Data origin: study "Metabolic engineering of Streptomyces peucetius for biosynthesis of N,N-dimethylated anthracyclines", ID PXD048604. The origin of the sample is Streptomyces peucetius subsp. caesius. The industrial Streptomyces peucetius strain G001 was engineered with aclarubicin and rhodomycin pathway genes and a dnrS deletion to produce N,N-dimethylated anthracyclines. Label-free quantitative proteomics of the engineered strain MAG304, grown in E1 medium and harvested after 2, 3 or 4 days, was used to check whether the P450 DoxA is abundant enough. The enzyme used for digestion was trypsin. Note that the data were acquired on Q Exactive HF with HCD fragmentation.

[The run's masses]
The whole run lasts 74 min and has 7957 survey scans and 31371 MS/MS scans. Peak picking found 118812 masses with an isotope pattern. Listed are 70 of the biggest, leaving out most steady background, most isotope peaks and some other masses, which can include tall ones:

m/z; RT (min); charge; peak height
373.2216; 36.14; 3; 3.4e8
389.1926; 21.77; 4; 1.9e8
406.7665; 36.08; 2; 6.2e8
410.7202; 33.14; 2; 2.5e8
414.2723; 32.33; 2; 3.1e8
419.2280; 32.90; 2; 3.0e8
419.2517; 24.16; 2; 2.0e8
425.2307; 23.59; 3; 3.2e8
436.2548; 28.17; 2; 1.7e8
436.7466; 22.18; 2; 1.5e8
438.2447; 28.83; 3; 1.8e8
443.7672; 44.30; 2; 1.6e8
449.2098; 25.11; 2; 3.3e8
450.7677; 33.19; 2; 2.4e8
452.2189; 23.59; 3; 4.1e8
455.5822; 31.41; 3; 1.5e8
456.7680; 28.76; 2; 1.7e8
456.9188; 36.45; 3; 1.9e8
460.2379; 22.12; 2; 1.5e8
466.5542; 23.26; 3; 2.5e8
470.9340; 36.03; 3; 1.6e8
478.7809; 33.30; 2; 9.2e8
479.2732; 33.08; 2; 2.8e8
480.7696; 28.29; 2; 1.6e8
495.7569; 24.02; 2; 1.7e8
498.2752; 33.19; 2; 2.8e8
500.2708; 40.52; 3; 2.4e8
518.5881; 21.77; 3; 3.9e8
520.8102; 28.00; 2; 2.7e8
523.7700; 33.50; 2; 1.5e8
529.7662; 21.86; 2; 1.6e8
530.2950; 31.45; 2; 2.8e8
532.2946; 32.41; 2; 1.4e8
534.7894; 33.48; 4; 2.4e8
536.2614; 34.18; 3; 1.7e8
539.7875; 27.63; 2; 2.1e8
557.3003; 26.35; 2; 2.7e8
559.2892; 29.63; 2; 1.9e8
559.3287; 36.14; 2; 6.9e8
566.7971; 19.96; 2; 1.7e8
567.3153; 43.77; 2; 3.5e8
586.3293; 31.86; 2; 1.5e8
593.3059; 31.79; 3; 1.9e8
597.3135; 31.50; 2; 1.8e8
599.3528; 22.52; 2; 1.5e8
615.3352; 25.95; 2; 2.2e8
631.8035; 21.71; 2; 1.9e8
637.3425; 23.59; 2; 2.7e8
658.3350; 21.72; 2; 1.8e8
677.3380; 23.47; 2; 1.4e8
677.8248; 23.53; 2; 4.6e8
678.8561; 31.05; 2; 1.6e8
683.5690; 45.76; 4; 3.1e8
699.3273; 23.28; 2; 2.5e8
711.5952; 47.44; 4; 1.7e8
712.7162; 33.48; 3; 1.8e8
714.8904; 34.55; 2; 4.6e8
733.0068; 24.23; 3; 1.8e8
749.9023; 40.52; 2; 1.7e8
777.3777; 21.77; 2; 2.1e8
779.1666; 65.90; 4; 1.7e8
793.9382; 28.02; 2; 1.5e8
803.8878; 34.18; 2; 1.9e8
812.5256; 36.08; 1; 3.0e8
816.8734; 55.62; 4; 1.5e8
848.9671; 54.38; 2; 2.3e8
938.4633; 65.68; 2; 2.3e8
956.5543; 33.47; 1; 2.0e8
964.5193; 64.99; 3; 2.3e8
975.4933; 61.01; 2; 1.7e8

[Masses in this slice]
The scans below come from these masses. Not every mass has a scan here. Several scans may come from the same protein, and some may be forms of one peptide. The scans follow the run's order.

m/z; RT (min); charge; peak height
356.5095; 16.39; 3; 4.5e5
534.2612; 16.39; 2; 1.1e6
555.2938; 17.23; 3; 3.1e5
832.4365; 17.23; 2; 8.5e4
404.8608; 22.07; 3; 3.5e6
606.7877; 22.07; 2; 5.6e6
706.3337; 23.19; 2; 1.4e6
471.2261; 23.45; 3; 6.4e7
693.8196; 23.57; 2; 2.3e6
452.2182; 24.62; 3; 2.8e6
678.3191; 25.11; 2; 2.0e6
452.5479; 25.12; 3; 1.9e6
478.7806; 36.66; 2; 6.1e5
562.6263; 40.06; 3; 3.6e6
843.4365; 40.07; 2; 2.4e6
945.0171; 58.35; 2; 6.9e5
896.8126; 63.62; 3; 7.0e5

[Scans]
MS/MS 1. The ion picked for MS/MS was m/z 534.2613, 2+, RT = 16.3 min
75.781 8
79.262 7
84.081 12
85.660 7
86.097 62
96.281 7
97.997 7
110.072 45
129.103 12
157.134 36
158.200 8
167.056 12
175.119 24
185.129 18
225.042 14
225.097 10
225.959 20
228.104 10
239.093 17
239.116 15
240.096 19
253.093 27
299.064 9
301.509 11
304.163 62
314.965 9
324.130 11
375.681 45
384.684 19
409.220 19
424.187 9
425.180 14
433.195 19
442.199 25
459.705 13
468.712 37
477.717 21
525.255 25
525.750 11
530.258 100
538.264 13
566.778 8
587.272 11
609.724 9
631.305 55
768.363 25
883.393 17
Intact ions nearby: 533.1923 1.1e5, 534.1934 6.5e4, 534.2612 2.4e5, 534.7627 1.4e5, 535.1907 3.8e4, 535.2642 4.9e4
Fragment assignments:
175.119: y1
304.163: y2
530.258: y4
631.305: y5
768.363: y6
384.684: y6 2+
883.393: y7
442.199: y7 2+
477.717: y8 2+
185.129: b2
538.264: b5
375.681: y6-H2O 2+
433.195: y7-H2O 2+
468.712: y8-H2O 2+
157.134: a2
525.255: p-H2O 2+
525.750: p-NH3 2+
225.097: int DH-CO
239.116: int HT
253.093: int DH
324.130: int ADH
425.180: int ADHT
86.097: imm(L/I)
110.072: imm(H)
Suggested sequence: IADHTPEER [0.99]

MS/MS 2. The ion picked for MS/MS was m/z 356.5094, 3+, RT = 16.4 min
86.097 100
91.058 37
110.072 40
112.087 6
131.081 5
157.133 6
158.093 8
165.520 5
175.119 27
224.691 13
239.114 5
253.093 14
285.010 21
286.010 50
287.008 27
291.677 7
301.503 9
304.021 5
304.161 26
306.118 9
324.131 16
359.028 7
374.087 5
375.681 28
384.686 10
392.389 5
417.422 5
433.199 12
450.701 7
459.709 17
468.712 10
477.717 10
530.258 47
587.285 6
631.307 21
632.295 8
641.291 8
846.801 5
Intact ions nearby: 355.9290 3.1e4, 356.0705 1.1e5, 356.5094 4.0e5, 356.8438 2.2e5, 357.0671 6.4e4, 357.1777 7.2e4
Same neutral mass as scan 1, in a different charge state and at about the same time. The peaks in common include scan 1's y1, y2, y4, y5, y6 2+ and y8 2+.
Fragment assignments:
175.119: y1
304.161: y2
530.258: y4
631.307: y5
384.686: y6 2+
477.717: y8 2+
158.093: y1-NH3
375.681: y6-H2O 2+
468.712: y8-H2O 2+
157.133: a2
239.114: int HT
253.093: int DH
324.131: int ADH
86.097: imm(L/I)
110.072: imm(H)
112.087: imm(R-NH3)
Suggested sequence: IADHTPEER [0.99]

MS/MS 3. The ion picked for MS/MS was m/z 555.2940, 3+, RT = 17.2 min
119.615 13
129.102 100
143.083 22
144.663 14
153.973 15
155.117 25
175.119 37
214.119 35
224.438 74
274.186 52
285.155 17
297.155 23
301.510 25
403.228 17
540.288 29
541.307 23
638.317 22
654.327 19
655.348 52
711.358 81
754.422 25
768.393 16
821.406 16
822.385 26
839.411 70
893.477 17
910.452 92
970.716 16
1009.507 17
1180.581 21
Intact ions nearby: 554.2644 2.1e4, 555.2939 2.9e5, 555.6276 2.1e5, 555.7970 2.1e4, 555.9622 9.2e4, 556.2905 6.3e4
Fragment assignments:
175.119: y1
274.186: y2
403.228: y3
540.288: y4
654.327: y5
711.358: y6
839.411: y7
910.452: y8
1009.507: y9
1180.581: y11
768.393: y16 2+
541.307: b7
655.348: b8
754.422: b9
821.406: y7-H2O
822.385: y7-NH3
638.317: b8-NH3
143.083: int AA
214.119: int NV
285.155: int NVA
Suggested sequence: KAAAAAGNVAQGNHEVR [0.99]

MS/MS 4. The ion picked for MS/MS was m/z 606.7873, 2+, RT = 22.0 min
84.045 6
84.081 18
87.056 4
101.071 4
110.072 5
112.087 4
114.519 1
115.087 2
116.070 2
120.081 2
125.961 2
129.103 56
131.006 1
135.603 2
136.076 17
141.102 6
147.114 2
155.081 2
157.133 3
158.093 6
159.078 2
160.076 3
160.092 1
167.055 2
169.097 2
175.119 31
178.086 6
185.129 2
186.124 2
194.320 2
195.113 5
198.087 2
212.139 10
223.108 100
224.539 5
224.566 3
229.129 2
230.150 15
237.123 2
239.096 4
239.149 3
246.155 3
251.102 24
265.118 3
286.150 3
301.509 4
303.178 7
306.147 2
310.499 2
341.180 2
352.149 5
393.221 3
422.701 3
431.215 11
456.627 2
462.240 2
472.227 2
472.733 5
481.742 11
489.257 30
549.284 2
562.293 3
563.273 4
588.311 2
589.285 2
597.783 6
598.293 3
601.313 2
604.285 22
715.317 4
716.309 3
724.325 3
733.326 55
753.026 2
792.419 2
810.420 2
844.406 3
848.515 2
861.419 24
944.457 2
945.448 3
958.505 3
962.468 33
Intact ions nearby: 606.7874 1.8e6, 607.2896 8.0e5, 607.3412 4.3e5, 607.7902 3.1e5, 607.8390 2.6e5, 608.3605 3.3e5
Fragment assignments:
175.119: y1
303.178: y2
489.257: y3
604.285: y4
733.326: y5
861.419: y6
431.215: y6 2+
962.468: y7
481.742: y7 2+
563.273: y8 2+
251.102: b2
352.149: b3
158.093: y1-NH3
286.150: y2-NH3
472.227: y3-NH3
715.317: y5-H2O
422.701: y6-NH3 2+
944.457: y7-H2O
945.448: y7-NH3
472.733: y7-H2O 2+
462.240: b4-H2O
223.108: a2
597.783: p-H2O 2+
212.139: int TK-H2O
230.150: int TK
237.123: int YT-CO
265.118: int YT
84.045: imm(E-H2O)
84.081: imm(K-NH3)
101.071: imm(Q)
112.087: imm(R-NH3)
136.076: imm(Y)
Suggested sequence: SYTKEDWQR [0.99]
Source protein: MerR family transcriptional regulator (OGH68_20370, A0ABY6ICW9)

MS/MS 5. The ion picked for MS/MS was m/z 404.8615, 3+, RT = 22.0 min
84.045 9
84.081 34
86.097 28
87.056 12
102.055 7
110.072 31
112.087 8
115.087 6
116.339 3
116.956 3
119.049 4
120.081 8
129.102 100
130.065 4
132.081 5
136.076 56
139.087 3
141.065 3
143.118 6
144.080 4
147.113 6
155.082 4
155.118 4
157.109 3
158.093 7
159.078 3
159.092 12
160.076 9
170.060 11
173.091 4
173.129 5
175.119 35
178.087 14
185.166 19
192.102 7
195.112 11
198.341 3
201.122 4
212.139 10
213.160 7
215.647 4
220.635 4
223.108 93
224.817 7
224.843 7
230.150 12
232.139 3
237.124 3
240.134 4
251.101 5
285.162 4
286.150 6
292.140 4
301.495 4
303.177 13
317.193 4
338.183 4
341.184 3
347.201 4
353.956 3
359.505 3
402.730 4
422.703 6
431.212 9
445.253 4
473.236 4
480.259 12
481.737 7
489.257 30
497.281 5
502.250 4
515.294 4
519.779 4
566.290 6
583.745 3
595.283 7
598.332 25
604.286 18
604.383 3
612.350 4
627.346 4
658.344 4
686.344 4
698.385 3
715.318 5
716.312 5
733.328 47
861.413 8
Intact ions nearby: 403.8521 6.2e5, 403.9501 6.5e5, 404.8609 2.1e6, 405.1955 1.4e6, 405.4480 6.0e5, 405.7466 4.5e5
Same neutral mass as scan 4, in a different charge state and at about the same time. The peaks in common include scan 4's y1, y2, y3, y4, y5, y6, y6 2+ and y7 2+.
Fragment assignments:
175.119: y1
303.177: y2
489.257: y3
604.286: y4
733.328: y5
861.413: y6
431.212: y6 2+
481.737: y7 2+
251.101: b2
157.109: y1-H2O
158.093: y1-NH3
286.150: y2-NH3
715.318: y5-H2O
716.312: y5-NH3
422.703: y6-NH3 2+
223.108: a2
84.045: imm(E-H2O)
84.081: imm(K-NH3)
102.055: imm(E)
112.087: imm(R-NH3)
136.076: imm(Y)
159.092: imm(W)
Suggested sequence: SYTKEDWQR [0.99]
Source protein: MerR family transcriptional regulator (OGH68_20370, A0ABY6ICW9)

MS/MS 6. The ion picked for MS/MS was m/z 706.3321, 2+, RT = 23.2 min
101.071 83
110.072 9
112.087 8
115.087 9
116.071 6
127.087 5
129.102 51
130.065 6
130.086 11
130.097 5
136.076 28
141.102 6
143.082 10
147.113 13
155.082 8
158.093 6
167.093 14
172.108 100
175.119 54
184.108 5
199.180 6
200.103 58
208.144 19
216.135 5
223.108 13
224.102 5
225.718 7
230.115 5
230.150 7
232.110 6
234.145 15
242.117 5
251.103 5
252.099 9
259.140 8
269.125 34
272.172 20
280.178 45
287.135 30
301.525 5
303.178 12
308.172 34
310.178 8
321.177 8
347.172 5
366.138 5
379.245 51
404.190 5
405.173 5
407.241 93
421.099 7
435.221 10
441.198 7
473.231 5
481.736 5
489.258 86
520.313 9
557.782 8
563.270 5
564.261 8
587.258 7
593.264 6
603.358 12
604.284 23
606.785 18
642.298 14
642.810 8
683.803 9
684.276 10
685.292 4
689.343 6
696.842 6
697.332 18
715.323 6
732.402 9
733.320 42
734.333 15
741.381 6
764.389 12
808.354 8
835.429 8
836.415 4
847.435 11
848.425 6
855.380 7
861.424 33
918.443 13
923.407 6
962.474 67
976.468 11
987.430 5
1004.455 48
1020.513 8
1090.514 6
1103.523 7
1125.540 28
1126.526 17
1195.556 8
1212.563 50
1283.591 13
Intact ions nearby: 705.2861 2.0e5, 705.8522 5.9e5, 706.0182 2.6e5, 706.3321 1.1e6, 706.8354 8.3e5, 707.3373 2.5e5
Against scan 5, the neutral mass is about 199.09 Da heavier. The peaks in common include that scan's y1, y2, y3, y4, y5, y6 and y7 2+.
Fragment assignments:
175.119: y1
303.178: y2
489.258: y3
604.284: y4
733.320: y5
861.424: y6
962.474: y7
481.736: y7 2+
1125.540: y8
563.270: y8 2+
1212.563: y9
606.785: y9 2+
1283.591: y10
642.298: y10 2+
200.103: b2
287.135: b3
923.407: b8
158.093: y1-NH3
587.258: y4-NH3
715.323: y5-H2O
473.231: y7-NH3 2+
1195.556: y9-NH3
269.125: b3-H2O
101.071: a1
172.108: a2
259.140: a3
697.332: p-H2O 2+
223.108: int SY-CO
230.150: int TK
251.103: int SY
112.087: imm(R-NH3)
136.076: imm(Y)
Suggested sequence: (+57.02)-AASYTKEDWQR [0.85]
Source protein: MerR family transcriptional regulator (OGH68_20370, A0ABY6ICW9)

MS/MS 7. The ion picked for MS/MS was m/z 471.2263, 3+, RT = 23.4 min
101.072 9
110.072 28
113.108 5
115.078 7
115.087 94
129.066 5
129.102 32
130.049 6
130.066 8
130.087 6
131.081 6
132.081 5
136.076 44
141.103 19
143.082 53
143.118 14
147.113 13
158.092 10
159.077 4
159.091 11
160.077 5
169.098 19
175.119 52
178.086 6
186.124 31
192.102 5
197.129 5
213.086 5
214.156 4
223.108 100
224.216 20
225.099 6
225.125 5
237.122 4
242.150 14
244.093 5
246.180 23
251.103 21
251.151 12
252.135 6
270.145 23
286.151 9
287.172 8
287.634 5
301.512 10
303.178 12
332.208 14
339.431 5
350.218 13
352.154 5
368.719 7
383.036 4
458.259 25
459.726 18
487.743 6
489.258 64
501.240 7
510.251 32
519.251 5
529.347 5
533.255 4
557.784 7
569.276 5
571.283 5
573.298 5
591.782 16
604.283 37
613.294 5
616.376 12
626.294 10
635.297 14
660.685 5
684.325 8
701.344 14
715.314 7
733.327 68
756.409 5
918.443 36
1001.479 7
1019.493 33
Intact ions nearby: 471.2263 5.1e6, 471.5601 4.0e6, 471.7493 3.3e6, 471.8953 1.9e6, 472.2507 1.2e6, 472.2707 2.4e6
The same neutral mass as scan 6, at another charge and at about the same time. A modification may sit on another residue here, which would move the fragments between the two sites. The peaks in common include scan 6's y1, y2, y3, y4 and y5.
Fragment assignments:
175.119: y1
303.178: y2
489.258: y3
604.283: y4
733.327: y5
918.443: y6
459.726: y6 2+
1019.493: y7
510.251: y7 2+
591.782: y8 2+
635.297: y9 2+
143.082: b2
158.092: y1-NH3
286.151: y2-NH3
715.314: y5-H2O
1001.479: y7-H2O
501.240: y7-H2O 2+
626.294: y9-H2O 2+
115.087: a2
131.081: int AS-CO
159.077: int AS
223.108: int SY-CO
251.103: int SY
287.172: int TK(+57.02)
101.072: imm(Q)
136.076: imm(Y)
159.091: imm(W)
Suggested sequence: AASYTK(+57.02)EDWQR [0.90]
Source protein: MerR family transcriptional regulator (OGH68_20370, A0ABY6ICW9)

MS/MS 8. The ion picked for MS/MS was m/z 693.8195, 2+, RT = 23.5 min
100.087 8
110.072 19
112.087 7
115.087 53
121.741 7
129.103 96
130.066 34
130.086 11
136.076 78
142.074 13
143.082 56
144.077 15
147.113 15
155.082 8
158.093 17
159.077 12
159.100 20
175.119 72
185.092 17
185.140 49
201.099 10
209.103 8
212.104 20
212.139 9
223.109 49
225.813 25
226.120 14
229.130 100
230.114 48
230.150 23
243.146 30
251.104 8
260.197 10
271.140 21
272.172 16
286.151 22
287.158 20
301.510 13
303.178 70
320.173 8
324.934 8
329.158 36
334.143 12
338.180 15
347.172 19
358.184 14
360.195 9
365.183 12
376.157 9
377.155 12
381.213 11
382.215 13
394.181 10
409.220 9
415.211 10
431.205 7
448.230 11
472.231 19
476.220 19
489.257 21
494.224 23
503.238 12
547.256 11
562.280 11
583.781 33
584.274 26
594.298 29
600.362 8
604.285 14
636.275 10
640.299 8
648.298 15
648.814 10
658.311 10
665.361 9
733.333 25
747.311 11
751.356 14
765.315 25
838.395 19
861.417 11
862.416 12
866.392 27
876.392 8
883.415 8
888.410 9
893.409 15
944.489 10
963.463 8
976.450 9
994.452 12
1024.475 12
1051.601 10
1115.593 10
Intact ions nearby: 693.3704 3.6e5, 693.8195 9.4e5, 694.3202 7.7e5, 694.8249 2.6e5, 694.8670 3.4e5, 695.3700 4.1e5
Compared with scan 7, the neutral mass is about 25.03 Da lighter. The peaks in common include that scan's b2, y1 and y2. Shifted by that mass: scan 7's y6 to 893.409, y7 to 994.452.
Fragment assignments:
175.119: y1
303.178: y2
636.275: y4
765.315: y5
893.409: y6
994.452: y7
143.082: b2
230.114: b3
494.224: b5
751.356: b7
866.392: b8
158.093: y1-NH3
286.151: y2-NH3
503.238: y3-H2O
747.311: y5-H2O
876.392: y6-NH3
976.450: y7-H2O
212.104: b3-H2O
476.220: b5-H2O
115.087: a2
838.395: a8
112.087: imm(R-NH3)
136.076: imm(Y)
Suggested sequence: AASYTKEDW(+31.99)QR [0.65]
Source protein: MerR family transcriptional regulator (OGH68_20370, A0ABY6ICW9), if the peptide is right

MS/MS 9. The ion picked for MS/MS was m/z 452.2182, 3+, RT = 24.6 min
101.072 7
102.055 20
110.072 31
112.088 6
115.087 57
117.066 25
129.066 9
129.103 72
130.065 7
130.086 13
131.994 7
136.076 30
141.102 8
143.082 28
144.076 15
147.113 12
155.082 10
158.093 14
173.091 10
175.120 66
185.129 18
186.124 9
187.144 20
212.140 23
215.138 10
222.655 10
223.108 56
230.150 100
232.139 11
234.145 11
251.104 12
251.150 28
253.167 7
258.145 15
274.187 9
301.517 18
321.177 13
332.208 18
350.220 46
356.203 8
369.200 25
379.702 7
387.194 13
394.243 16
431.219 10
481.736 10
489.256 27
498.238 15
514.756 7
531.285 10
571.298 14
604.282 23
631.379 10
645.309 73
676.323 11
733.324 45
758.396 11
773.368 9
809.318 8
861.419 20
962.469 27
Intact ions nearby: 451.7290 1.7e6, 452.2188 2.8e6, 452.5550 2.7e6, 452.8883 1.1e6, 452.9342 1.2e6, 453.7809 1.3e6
Against scan 6, the neutral mass is about 57.02 Da lighter. Shared peaks include scan 6's y1, y3, y4, y5, y6, y7 and y7 2+. Moved by the same mass: scan 6's b2 to 143.082.
Fragment assignments:
175.120: y1
489.256: y3
604.282: y4
733.324: y5
861.419: y6
962.469: y7
481.736: y7 2+
143.082: b2
158.093: y1-NH3
115.087: a2
101.072: imm(Q)
102.055: imm(E)
112.088: imm(R-NH3)
136.076: imm(Y)
Suggested sequence: AASYTKEDWQR [0.99]
Source protein: MerR family transcriptional regulator (OGH68_20370, A0ABY6ICW9)

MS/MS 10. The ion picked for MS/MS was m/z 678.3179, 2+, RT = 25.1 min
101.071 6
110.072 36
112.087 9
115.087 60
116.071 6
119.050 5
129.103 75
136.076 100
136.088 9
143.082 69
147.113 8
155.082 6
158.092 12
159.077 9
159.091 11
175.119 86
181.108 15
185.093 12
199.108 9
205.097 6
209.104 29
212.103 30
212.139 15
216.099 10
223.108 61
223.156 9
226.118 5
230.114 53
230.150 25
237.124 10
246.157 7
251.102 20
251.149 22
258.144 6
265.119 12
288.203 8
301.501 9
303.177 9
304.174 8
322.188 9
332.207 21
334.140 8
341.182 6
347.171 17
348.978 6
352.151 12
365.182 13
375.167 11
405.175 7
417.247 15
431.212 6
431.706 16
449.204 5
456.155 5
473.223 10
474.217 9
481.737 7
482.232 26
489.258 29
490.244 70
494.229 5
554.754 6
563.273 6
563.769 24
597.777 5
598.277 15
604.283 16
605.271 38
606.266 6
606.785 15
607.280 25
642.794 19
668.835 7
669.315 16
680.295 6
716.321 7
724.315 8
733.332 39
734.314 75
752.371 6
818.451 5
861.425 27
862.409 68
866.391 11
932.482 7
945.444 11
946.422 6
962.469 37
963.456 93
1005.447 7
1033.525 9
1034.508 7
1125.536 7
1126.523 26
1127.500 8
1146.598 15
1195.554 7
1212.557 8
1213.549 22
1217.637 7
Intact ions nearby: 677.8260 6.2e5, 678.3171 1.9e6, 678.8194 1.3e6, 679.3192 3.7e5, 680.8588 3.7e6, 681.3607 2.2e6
Relative to scan 9, this peptide measures about 0.99 Da heavier. The peaks in common include scan 9's b2 and y1. Moved by the same mass: scan 9's y3 to 490.244, y4 to 605.271, y5 to 734.314, y6 to 862.409, y7 to 963.456.
Fragment assignments:
175.119: y1
490.244: y3
605.271: y4
734.314: y5
862.409: y6
431.706: y6 2+
963.456: y7
482.232: y7 2+
1126.523: y8
563.769: y8 2+
1213.549: y9
607.280: y9 2+
642.794: y10 2+
143.082: b2
230.114: b3
494.229: b5
866.391: b8
158.092: y1-NH3
945.444: y7-H2O
946.422: y7-NH3
554.754: y8-H2O 2+
1195.554: y9-H2O
598.277: y9-H2O 2+
212.103: b3-H2O
375.167: b4-H2O
115.087: a2
669.315: p-H2O 2+
159.077: int AS
212.139: int TK-H2O
223.108: int SY-CO
230.150: int TK
237.124: int YT-CO
251.102: int SY
258.144: int KE
265.119: int YT
334.140: int SYT-H2O
352.151: int SYT
112.087: imm(R-NH3)
136.076: imm(Y)
159.091: imm(W)
Suggested sequence: AASYTKEDWQ(+0.98)R [0.90]
Source protein: MerR family transcriptional regulator (OGH68_20370, A0ABY6ICW9)

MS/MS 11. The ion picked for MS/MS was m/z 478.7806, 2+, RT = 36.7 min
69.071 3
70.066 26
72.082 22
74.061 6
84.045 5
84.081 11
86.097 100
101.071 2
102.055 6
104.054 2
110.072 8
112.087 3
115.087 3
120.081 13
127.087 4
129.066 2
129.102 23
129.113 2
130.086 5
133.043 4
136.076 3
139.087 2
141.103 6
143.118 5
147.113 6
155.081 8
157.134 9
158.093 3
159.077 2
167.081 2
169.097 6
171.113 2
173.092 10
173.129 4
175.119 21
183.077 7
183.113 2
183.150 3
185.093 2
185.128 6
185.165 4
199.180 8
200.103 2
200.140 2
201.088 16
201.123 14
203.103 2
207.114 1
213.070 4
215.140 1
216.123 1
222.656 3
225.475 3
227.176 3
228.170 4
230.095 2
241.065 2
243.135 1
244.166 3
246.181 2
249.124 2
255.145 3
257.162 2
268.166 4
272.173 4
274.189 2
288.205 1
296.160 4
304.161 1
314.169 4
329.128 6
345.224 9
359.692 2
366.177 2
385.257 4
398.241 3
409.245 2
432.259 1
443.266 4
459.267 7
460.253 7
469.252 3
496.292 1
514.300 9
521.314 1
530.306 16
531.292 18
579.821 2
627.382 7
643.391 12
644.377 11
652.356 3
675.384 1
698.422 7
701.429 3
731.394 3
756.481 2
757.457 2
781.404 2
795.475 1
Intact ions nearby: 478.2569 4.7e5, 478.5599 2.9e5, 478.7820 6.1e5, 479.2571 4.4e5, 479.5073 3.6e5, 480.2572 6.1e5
Fragment assignments:
175.119: y1
274.189: y2
345.224: y3
459.267: y4
530.306: y5
643.391: y6
756.481: y7
201.088: b2
314.169: b3
158.093: y1-NH3
257.162: y2-NH3
183.077: b2-H2O
296.160: b3-H2O
409.245: b4-H2O
102.055: a1
173.092: a2
72.082: imm(V)
84.045: imm(E-H2O)
86.097: imm(L/I)
112.087: imm(R-NH3)
129.113: imm(R)
Suggested sequence: EAILANAVR [0.99]
Source protein: MerR family transcriptional regulator (OGH68_20370, A0ABY6ICW9)
Apparently also in the isolation window: C(+57.02)PAIEIPR, charge 2, m/z 478.26; its peaks: y2 272.173, b3 329.128, y3 385.257, y4 514.300, y5 627.382, y6 698.422, y7 795.475

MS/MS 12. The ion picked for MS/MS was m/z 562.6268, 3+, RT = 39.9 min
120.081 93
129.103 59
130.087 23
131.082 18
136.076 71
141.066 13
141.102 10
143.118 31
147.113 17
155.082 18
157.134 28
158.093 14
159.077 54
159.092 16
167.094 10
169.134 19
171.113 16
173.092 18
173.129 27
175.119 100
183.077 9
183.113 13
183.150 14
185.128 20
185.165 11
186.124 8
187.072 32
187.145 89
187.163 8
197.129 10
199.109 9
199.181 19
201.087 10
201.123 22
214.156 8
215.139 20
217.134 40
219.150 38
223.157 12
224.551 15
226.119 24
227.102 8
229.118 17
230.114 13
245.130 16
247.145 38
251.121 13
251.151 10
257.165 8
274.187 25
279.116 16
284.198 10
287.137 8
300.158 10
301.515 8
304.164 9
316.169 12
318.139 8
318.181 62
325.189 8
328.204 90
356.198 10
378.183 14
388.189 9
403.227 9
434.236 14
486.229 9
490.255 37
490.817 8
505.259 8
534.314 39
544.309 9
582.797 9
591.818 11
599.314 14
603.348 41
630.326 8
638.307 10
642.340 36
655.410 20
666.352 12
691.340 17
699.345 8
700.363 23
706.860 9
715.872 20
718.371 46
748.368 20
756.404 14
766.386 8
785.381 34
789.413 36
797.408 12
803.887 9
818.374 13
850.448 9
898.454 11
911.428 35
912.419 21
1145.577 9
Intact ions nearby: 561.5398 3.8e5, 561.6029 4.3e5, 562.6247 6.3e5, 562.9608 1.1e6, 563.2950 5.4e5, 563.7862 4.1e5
Fragment assignments:
175.119: y1
655.410: y5
328.204: y5 2+
591.818: y10 2+
642.340: y11 2+
715.872: y12 2+
159.077: b2
158.093: y1-NH3
850.448: y7-NH3
706.860: y12-H2O 2+
141.066: b2-H2O
486.229: b5-H2O
131.082: a2
120.081: imm(F)
Suggested sequence: SAPFTDTVPDPNRLR [0.99]
Apparently also in the isolation window: TLYGWAEASK, charge 2, m/z 563.28; its peaks: y1 147.113, b2 215.139, y5 505.259, y6 691.340, y7 748.368, y8 911.428

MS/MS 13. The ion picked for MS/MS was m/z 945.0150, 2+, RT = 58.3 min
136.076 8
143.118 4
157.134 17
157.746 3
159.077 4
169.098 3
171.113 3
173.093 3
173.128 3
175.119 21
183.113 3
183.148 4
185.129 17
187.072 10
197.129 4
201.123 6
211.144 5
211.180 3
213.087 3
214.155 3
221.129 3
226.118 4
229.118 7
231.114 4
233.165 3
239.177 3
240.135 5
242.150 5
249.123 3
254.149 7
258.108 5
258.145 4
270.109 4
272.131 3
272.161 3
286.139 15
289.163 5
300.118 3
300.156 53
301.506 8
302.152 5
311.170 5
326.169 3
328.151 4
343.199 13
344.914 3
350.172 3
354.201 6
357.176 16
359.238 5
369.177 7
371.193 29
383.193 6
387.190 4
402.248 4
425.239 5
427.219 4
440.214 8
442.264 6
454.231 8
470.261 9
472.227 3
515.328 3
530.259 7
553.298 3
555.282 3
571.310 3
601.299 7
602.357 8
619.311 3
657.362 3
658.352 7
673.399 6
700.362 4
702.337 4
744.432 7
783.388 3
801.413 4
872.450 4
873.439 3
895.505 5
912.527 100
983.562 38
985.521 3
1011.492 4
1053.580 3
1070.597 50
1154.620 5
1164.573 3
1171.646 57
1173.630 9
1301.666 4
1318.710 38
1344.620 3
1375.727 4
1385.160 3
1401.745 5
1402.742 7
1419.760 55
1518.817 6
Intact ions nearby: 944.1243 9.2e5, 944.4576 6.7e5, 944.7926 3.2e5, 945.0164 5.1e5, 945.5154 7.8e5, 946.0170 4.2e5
Fragment assignments:
175.119: y1
289.163: y2
402.248: y3
515.328: y4
602.357: y5
673.399: y6
744.432: y7
912.527: y9
983.562: y10
1070.597: y11
1171.646: y12
1318.710: y13
1419.760: y14
1518.817: y15
185.129: b2
300.156: b3
371.193: b4
470.261: b5
571.310: b6
895.505: y9-NH3
1053.580: y11-NH3
1154.620: y12-NH3
1401.745: y14-H2O
1402.742: y14-NH3
553.298: b6-H2O
700.362: b7-H2O
801.413: b8-H2O
157.134: a2
272.161: a3
343.199: a4
442.264: a5
143.118: int AV-CO
159.077: int SA
169.098: int AP
171.113: int AV
173.128: int VT-CO
183.113: int VT-H2O
187.072: int DA
201.123: int VT
221.129: int TF-CO
229.118: int LD
231.114: int TF-H2O
240.135: int APA
249.123: int TF
286.139: int DAV
311.170: int APAA
350.172: int TFT
357.176: int TSAP
387.190: int DAVT
Suggested sequence: ALDAVTFTSAPAAASLLNR [0.99]

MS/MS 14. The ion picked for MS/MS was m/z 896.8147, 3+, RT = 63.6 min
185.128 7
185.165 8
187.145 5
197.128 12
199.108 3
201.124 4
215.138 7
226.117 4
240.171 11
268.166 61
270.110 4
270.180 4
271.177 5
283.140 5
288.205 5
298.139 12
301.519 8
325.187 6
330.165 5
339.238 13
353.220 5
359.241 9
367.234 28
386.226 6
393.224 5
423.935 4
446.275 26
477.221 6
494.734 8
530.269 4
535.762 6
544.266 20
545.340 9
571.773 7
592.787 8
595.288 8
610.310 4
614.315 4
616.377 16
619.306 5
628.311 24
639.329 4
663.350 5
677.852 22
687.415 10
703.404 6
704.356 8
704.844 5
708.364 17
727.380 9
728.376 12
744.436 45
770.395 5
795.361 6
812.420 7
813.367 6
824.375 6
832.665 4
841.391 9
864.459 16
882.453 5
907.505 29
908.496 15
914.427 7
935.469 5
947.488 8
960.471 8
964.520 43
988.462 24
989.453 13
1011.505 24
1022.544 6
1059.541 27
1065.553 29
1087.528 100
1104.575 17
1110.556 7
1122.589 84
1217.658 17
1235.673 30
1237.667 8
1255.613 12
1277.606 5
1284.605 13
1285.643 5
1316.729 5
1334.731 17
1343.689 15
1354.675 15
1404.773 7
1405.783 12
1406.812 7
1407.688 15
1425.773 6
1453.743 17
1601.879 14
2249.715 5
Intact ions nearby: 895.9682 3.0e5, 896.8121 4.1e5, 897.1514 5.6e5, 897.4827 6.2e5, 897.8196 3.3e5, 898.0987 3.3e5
Fragment assignments:
288.205: y2
359.241: y3
446.275: y4
545.340: y5
616.377: y6
687.415: y7
744.436: y8
907.505: y9
964.520: y10
1065.553: y11
1122.589: y12
1235.673: y13
1334.731: y14
1601.879: y17
610.310: b6
841.391: b9
988.462: b10
494.734: b10 2+
1087.528: b11
544.266: b11 2+
592.787: b12 2+
1255.613: b13
628.311: b13 2+
1354.675: b14
677.852: b14 2+
1453.743: b15
727.380: b15 2+
812.420: b17 2+
271.177: y2-NH3
947.488: y10-NH3
1104.575: y12-H2O
1217.658: y13-H2O
1316.729: y14-H2O
824.375: b9-NH3
535.762: b11-NH3 2+
619.306: b13-H2O 2+
882.453: b19-H2O 2+
185.128: int AL
197.128: int VP
226.117: int PQ
268.166: int VPA
270.180: int AVV
283.140: int PQG
367.234: int VPAV
Suggested sequence: RNPQGGSGSFVPAVVIGTGYGAAVSALR [0.99]
Apparently also in the isolation window: AEHTSSSITIDAAPAEVM(+15.99)GVISDFAR, charge 3, m/z 897.77; its peaks: y3 393.224, y6 708.364, b8 813.367, y8 864.459, y10 1110.556, b13 1284.605, y13 1407.688

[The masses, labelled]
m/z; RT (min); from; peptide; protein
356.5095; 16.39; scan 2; IADHTPEER; -
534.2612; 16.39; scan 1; IADHTPEER; -
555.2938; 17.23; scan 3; KAAAAAGNVAQGNHEVR; -
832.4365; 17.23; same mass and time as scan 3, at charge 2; KAAAAAGNVAQGNHEVR; -
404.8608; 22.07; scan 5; SYTKEDWQR; MerR family transcriptional regulator (A0ABY6ICW9)
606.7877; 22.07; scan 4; SYTKEDWQR; MerR family transcriptional regulator (A0ABY6ICW9)
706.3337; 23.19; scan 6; (+57.02)-AASYTKEDWQR; MerR family transcriptional regulator (A0ABY6ICW9)
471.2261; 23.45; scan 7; AASYTK(+57.02)EDWQR; MerR family transcriptional regulator (A0ABY6ICW9)
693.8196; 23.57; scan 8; AASYTKEDW(+31.99)QR (uncertain); MerR family transcriptional regulator (A0ABY6ICW9), if the peptide is right
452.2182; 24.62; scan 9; AASYTKEDWQR; MerR family transcriptional regulator (A0ABY6ICW9)
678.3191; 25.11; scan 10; AASYTKEDWQ(+0.98)R; MerR family transcriptional regulator (A0ABY6ICW9)
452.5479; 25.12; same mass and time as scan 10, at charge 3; AASYTKEDWQ(+0.98)R; MerR family transcriptional regulator (A0ABY6ICW9)
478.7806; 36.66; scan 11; EAILANAVR; MerR family transcriptional regulator (A0ABY6ICW9)
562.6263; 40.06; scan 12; SAPFTDTVPDPNRLR; -
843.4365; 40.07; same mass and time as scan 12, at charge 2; SAPFTDTVPDPNRLR; -
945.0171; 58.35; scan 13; ALDAVTFTSAPAAASLLNR; -
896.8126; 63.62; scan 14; RNPQGGSGSFVPAVVIGTGYGAAVSALR; -

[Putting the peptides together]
- Scans 4, 5, 6, 7, 9, 10 and 11: 3 peptides of MerR family transcriptional regulator (OGH68_20370, A0ABY6ICW9). These scans cover residues 152-162 and 242-250 of its 252 residues. Scan 8 may belong here too.